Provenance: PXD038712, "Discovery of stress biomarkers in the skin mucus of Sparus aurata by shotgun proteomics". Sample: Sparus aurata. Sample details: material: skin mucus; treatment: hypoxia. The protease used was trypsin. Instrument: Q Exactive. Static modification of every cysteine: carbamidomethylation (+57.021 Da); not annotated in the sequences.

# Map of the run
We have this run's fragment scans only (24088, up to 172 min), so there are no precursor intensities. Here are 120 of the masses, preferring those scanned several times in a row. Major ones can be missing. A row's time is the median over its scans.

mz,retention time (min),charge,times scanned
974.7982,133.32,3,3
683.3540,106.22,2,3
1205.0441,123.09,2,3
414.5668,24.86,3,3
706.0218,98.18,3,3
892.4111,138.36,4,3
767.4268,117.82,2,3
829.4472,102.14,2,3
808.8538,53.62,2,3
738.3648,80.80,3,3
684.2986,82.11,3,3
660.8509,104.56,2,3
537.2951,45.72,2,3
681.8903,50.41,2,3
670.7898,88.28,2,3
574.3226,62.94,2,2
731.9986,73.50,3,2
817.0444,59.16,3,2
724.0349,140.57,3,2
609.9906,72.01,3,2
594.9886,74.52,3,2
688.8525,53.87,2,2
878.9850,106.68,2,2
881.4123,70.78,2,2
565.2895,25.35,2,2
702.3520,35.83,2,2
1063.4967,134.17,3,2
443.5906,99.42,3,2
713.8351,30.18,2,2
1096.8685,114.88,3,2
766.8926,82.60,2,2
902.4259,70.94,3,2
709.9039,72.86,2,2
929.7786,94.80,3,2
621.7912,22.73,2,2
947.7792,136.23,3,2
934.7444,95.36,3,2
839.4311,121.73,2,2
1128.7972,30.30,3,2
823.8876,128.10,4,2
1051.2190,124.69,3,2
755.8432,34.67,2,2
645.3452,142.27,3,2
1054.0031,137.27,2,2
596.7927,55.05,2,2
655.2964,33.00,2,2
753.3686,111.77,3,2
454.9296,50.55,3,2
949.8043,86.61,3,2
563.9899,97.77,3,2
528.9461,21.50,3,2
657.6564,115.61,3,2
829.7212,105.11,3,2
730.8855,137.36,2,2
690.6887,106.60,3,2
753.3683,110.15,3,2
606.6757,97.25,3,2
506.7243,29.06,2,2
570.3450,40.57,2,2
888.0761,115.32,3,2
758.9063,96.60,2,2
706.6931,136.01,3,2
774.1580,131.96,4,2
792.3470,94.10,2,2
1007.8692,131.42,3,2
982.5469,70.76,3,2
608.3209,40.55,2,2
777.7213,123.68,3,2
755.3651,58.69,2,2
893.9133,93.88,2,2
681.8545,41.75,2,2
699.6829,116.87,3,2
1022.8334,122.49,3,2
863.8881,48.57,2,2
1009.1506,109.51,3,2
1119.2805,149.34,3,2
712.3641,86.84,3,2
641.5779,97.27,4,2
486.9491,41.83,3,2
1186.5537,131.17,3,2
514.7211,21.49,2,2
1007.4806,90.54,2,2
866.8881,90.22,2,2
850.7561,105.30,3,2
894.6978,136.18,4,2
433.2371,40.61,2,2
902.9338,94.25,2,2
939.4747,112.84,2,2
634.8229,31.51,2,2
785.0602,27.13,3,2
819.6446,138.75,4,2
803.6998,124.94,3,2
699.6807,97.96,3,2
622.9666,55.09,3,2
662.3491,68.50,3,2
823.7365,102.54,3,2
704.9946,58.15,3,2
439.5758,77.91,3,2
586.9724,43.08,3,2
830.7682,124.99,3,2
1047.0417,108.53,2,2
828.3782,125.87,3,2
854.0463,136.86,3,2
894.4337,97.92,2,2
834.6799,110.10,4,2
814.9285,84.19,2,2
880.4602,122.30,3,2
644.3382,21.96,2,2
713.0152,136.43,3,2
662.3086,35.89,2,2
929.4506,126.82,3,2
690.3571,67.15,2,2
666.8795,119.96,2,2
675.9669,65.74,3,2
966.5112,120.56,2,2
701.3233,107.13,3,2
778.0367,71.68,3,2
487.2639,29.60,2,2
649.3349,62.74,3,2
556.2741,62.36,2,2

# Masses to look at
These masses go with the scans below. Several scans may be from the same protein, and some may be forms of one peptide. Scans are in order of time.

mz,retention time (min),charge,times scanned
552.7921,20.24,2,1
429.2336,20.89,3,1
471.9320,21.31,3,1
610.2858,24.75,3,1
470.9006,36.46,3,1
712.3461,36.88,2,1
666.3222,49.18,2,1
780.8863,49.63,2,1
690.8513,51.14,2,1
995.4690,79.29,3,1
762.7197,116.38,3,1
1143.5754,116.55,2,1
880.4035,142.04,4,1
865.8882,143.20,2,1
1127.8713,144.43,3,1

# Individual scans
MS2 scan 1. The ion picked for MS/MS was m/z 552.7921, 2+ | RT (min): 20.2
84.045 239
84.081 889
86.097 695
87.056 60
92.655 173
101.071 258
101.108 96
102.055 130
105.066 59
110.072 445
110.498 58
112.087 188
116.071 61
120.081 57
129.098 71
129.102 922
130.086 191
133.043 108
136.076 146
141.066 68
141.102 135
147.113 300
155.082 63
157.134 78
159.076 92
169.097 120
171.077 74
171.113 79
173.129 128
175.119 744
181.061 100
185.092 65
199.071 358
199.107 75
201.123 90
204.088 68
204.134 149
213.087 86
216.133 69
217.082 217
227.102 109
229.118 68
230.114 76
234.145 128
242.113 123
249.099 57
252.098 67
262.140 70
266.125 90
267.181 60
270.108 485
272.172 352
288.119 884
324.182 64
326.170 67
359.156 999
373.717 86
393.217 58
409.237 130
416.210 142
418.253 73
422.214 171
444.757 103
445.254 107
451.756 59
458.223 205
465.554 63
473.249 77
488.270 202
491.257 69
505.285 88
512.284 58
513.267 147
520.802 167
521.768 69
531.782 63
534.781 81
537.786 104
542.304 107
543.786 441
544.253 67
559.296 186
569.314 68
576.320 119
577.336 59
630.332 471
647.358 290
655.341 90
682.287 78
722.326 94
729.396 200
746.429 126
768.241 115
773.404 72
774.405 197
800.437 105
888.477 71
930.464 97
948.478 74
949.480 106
Best hit: [Acetyl]-SSAAVAASSRR
P(correct): 99%
Fragment ions:
102.055 → a1
112.087 → Imm-R-NH3
175.119 → y1
199.071 → b2-H2O
217.082 → b2
230.114 → internal-SAA
270.108 → b3-H2O
288.119 → b3
324.182 → y6^2
359.156 → b4
373.717 → y7^2
409.237 → y8^2
418.253 → y3
444.757 → y9^2
445.254 → y9^2 13C
458.223 → b5
488.270 → y10^2
505.285 → y4
543.786 → p-H2O^2
559.296 → y5-NH3
576.320 → y5
630.332 → y6-NH3
647.358 → y6
729.396 → y7-NH3
746.429 → y7
800.437 → y8-NH3
930.464 → b10

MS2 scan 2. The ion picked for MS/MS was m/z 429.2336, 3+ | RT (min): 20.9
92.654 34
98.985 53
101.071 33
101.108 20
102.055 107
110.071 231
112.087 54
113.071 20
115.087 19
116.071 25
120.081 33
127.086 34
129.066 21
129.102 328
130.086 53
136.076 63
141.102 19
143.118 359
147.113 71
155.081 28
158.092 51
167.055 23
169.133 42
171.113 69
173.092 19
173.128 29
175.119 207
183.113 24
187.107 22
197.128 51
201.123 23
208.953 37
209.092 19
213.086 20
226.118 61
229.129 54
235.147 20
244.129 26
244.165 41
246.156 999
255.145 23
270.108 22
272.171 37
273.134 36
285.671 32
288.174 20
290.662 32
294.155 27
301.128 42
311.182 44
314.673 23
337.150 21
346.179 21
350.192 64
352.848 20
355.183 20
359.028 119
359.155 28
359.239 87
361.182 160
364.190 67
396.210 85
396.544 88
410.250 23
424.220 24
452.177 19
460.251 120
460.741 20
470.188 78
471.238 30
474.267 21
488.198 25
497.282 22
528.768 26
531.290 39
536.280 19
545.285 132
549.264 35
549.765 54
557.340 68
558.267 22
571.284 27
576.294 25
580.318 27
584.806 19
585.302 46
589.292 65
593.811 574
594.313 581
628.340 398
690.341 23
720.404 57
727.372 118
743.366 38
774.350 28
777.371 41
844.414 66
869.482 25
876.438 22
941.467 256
Best hit: VPGRVSTEVDAR
P(correct): 99%
Fragment ions:
102.055 → Imm-E
112.087 → Imm-R-NH3
158.092 → y1-NH3
169.133 → a2
175.119 → y1
197.128 → b2
229.129 → y2-NH3
246.156 → y2
311.182 → internal-PGR
361.182 → y3
396.210 → y11^3
396.544 → y11^3 13C
410.250 → b4
460.251 → y4
497.282 → internal-PGRVS
536.280 → y10-H2O^2
545.285 → y10^2
571.284 → y5-H2O
584.806 → y11-H2O^2
585.302 → y11-NH3^2
589.292 → y5
593.811 → y11^2
594.313 → y11^2 13C
690.341 → y6
777.371 → y7
876.438 → y8

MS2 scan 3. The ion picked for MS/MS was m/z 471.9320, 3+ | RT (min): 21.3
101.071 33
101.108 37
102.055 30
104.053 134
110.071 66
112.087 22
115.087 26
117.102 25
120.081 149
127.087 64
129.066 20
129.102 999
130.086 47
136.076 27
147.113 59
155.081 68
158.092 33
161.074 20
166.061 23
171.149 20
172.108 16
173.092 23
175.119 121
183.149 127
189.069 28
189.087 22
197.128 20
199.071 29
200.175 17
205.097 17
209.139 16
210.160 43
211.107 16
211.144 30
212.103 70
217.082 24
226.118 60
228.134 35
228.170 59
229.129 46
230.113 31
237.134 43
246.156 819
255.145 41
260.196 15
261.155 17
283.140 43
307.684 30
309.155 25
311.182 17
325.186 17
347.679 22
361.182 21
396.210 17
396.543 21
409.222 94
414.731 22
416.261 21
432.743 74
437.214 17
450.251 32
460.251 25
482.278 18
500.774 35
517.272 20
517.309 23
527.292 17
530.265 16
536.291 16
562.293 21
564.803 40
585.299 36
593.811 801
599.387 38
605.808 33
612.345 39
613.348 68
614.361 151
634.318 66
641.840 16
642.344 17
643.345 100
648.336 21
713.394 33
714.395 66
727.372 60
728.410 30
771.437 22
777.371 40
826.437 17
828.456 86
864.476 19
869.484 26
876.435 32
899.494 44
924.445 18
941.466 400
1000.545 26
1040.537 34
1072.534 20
Relative to scan 2, the neutral mass is about 128.10 Da heavier. Recurring here: that scan's y1, y2, y3, y4, y7, y8, y11^2 and y11^3.
Best hit: KVPGRVSTEVDAR
P(correct): 99%
Fragment ions:
101.108 → a1
102.055 → Imm-E
112.087 → Imm-R-NH3
158.092 → y1-NH3
175.119 → y1
200.175 → a2
210.160 → b2-H2O
211.144 → b2-NH3
228.170 → b2
229.129 → y2-NH3
246.156 → y2
311.182 → internal-PGR
361.182 → y3
396.210 → y11^3
396.543 → y11^3 13C
460.251 → y4
585.299 → y11-NH3^2
593.811 → y11^2
643.345 → y12^2
777.371 → y7
876.435 → y8
1072.534 → y10-NH3
Likely interfering peptide: MGPGATAGGDKPNLK/3 at m/z 471.91, with y1 147.113, b2 189.069, y2 260.196, y5 599.387, y7 771.437, y8 828.456, y9 899.494, y10 1000.545

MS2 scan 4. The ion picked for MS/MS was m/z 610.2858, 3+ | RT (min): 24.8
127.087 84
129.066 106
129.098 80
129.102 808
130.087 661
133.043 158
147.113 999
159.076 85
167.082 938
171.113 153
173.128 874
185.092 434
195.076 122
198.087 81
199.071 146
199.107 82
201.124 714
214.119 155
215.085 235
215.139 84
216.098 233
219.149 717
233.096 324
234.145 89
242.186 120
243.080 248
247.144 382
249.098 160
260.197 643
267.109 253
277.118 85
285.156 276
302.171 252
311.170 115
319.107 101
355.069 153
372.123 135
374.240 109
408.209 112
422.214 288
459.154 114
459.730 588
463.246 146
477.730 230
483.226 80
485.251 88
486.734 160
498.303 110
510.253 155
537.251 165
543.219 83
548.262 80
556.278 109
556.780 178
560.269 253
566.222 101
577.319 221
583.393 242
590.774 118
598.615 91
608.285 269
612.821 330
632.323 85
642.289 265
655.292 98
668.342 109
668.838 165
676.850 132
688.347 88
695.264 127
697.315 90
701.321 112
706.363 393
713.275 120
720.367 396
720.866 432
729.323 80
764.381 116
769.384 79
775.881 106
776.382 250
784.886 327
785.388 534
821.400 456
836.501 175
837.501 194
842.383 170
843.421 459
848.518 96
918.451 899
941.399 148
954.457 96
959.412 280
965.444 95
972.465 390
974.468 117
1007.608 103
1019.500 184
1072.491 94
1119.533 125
Best hit: EMESQLADRHEENLK
P(correct): 99%
Fragment ions:
129.102 → y1-H2O
130.087 → y1-NH3
147.113 → y1
233.096 → a2
242.186 → y2-H2O
243.080 → b2-H2O
260.197 → y2
372.123 → b3-H2O
374.240 → y3
459.154 → b4-H2O
463.246 → y7^2
556.278 → y9^2
612.821 → y10^2
632.323 → y5
668.342 → y11-NH3^2
668.838 → y11-NH3^2 13C
676.850 → y11^2
720.367 → y12^2
720.866 → y12^2 13C
769.384 → y6
775.881 → y13-H2O^2
784.886 → y13^2
785.388 → y13^2 13C

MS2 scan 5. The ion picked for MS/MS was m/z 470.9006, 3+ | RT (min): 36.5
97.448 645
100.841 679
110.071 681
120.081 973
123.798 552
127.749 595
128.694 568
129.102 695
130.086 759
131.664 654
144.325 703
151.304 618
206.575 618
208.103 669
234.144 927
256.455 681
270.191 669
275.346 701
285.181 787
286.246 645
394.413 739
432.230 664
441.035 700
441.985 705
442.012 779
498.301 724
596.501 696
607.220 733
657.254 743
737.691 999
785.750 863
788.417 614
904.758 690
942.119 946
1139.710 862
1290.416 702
Best hit: RLLDDDQSSFSK
P(correct): 90%
Fragment ions:
120.081 → Imm-F
129.102 → y1-H2O
130.086 → y1-NH3
234.144 → y2
270.191 → b2
498.301 → b4

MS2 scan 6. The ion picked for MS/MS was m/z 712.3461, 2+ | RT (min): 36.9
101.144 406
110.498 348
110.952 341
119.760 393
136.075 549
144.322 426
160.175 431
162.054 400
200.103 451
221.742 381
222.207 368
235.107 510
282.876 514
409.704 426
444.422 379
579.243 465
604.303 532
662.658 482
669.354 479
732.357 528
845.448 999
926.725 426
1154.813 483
Best hit: AQTYDLQESNVR
P(correct): 90%
Fragment ions:
136.075 → Imm-Y
200.103 → b2
579.243 → b5
604.303 → y5
732.357 → y6
845.448 → y7

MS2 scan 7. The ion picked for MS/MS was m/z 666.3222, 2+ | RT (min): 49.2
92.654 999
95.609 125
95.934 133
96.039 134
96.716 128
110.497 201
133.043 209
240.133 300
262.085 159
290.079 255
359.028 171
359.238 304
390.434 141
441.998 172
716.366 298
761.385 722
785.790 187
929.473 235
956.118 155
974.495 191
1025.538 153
Best hit: CELNVNQDALR
P(correct): 90%
Fragment ions:
133.043 → a1
262.085 → a2
290.079 → b2
359.238 → y3
716.366 → y6
929.473 → y8
1025.538 → y9-NH3

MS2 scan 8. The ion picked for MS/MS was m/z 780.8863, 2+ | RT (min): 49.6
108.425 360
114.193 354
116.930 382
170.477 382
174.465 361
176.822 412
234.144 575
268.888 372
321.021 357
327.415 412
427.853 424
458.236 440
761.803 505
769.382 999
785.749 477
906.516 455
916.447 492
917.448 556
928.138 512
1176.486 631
Best hit: SDVRVPDFPANESK
P(correct): 90%
Fragment ions:
234.144 → y2
458.236 → b4
769.382 → b7
916.447 → b8
917.448 → b8 13C

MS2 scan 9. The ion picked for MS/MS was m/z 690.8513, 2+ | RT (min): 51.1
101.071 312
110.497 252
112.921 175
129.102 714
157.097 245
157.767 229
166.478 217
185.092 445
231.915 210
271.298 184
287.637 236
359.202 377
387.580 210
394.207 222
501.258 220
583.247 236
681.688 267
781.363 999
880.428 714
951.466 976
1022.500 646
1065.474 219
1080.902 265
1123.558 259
Best hit: GVTTAAVCVYPSR
P(correct): 99%
Fragment ions:
129.102 → a2
157.097 → b2
185.092 → internal-PS
359.202 → y3
501.258 → b6
781.363 → y6
880.428 → y7
951.466 → y8
1022.500 → b10
1123.558 → y10

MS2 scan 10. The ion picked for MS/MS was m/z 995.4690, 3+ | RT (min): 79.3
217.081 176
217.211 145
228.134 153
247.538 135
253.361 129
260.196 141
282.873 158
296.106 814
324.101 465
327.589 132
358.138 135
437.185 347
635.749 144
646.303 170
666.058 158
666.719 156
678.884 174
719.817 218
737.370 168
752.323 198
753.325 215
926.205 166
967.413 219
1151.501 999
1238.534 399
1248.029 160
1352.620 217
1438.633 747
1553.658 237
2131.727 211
Best hit: SAAGNTILGREAFESELSPSSQTSECQK
P(correct): 60%
Fragment ions:
752.323 → y6
967.413 → y8
1151.501 → y10
1238.534 → y11

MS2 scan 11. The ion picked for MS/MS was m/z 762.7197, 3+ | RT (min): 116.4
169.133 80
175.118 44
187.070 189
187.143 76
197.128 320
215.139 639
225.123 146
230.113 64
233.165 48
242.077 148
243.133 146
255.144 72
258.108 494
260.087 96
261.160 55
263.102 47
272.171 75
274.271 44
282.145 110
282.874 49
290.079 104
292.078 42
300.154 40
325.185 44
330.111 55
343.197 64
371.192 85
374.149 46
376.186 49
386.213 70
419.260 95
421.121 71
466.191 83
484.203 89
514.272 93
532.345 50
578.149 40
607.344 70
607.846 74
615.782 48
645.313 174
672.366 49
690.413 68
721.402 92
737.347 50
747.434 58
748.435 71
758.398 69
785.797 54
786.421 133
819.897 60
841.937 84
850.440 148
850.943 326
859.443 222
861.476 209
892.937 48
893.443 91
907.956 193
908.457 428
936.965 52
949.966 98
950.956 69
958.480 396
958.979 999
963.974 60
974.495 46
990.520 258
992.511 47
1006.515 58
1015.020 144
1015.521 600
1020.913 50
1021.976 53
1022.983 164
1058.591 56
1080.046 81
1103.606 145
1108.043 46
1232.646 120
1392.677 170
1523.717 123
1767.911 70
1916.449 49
Best hit: AGELTDEEVERVVTIMQNPR
P(correct): 99%
Fragment ions:
175.118 → y1
230.113 → a3
255.144 → y2-NH3
258.108 → b3
272.171 → y2
282.145 → internal-GEL-H2O
300.154 → internal-GEL
343.197 → a4
371.192 → b4
374.149 → internal-MQN
386.213 → y3
514.272 → y4
607.344 → y10^2
607.846 → y10^2 13C
645.313 → y5
721.402 → y12^2
758.398 → y6
841.937 → y14-NH3^2
850.440 → y14^2
859.443 → y7
907.956 → y15^2
949.966 → y16-NH3^2
958.480 → y16^2
1006.515 → y17-NH3^2
1015.020 → y17^2
1108.043 → y19^2

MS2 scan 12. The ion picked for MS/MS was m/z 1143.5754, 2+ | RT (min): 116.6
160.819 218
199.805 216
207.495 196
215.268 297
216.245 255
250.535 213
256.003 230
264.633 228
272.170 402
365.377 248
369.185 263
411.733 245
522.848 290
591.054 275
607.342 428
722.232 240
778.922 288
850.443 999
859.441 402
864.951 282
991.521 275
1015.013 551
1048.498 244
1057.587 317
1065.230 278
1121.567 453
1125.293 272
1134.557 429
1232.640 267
The same neutral mass as scan 11, at another charge and at about the same time. Recurring here: scan 11's y2, y7, y10^2, y14^2 and y17^2.
Best hit: AGELTDEEVERVVTIMQNPR
P(correct): 90%
Fragment ions:
272.170 → y2
369.185 → y3-NH3
607.342 → y10^2
850.443 → y14^2
859.441 → y7
1015.013 → y17^2
1057.587 → y9
1134.557 → p-H2O^2

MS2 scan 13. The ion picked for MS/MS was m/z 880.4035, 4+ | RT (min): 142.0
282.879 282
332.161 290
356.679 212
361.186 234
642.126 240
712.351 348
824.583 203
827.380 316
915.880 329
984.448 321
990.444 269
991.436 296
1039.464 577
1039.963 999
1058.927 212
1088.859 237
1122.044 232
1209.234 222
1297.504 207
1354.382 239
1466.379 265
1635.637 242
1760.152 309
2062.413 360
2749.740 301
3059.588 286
Best hit: VQDPYAYFVNMLPPDDCRYALYDATYETK
P(correct): 60%
Fragment ions:
332.161 → internal-PYA
356.679 → y6^2
361.186 → internal-FVN
712.351 → y6
827.380 → y7
984.448 → b8
990.444 → y8
1039.464 → y17^2
1039.963 → y17^2 13C

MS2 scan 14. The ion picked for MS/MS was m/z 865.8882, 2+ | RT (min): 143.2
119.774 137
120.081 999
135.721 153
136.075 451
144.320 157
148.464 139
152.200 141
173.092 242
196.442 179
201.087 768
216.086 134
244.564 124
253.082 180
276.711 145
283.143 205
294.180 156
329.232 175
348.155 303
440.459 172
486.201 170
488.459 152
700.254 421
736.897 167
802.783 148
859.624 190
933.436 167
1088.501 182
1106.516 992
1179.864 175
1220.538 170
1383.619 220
Best hit: AEFYNPDDWADIFK
P(correct): 90%
Fragment ions:
120.081 → Imm-F
136.075 → Imm-Y
173.092 → a2
201.087 → b2
294.180 → y2
348.155 → b3
700.254 → internal-PDDWAD
1088.501 → y9-H2O
1106.516 → y9
1383.619 → y11

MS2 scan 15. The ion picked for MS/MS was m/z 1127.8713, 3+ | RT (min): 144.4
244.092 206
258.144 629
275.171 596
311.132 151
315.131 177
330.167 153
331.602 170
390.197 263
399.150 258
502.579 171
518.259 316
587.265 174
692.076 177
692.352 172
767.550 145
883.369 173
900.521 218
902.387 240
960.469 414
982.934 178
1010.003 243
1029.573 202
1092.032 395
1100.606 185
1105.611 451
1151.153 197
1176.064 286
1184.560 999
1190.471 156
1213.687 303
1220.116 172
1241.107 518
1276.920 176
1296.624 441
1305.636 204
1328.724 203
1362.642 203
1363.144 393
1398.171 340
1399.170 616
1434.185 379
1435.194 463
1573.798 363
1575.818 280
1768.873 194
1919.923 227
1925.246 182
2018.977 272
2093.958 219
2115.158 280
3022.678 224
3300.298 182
Best hit: GLSEEAADQIGEYVSMQGGMDLAERLLQDQK
P(correct): 99%
Fragment ions:
244.092 → internal-DQ
258.144 → b3
275.171 → y2
315.131 → internal-ADQ
330.167 → internal-LSE
390.197 → y3
518.259 → y4
587.265 → b6
883.369 → b9-H2O
900.521 → y7
960.469 → y17^2
1010.003 → y18^2
1029.573 → y8
1100.606 → y9
1176.064 → y21-NH3^2
1184.560 → y21^2
1213.687 → y10
1241.107 → y22^2
1296.624 → y23-NH3^2
1328.724 → y11
1362.642 → y24^2
1363.144 → y24^2 13C
1398.171 → y25^2
1573.798 → y14
1919.923 → y17
2018.977 → y18

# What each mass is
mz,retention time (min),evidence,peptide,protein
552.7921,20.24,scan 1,[Acetyl]-SSAAVAASSRR,IRF2BP2
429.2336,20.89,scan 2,VPGRVSTEVDAR,TALDO1
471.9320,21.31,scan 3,KVPGRVSTEVDAR,TALDO1
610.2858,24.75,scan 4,EMESQLADRHEENLK,Complement C3-like (A0A671YCL8)
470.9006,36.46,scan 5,RLLDDDQSSFSK,SEPTIN10
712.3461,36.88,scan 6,AQTYDLQESNVR,SEPTIN10
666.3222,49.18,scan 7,CELNVNQDALR,CLPX
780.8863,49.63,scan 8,SDVRVPDFPANESK,QARS1
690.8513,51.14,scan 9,GVTTAAVCVYPSR,DERA
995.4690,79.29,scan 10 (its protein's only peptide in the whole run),SAAGNTILGREAFESELSPSSQTSECQK (uncertain),"Si:ch211-113e8.9 (A0A671XKZ5), if the peptide is right (rests on one peptide)"
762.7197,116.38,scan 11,AGELTDEEVERVVTIMQNPR,RPS18
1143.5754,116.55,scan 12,AGELTDEEVERVVTIMQNPR,RPS18
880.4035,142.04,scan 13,VQDPYAYFVNMLPPDDCRYALYDATYETK (uncertain),"CFL1, if the peptide is right"
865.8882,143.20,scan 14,AEFYNPDDWADIFK,FUCA1
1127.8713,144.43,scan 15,GLSEEAADQIGEYVSMQGGMDLAERLLQDQK,HARS1

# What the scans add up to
- Scans 2 and 3: 2 peptides of Transaldolase (TALDO1, A0A671TRA6). These scans cover residues 99-111 of its 339 residues.
- Scans 5 and 6: 2 peptides of Septin (SEPTIN10, A0A671WK05). These scans cover residues 83-94 and 387-398 of its 431 residues.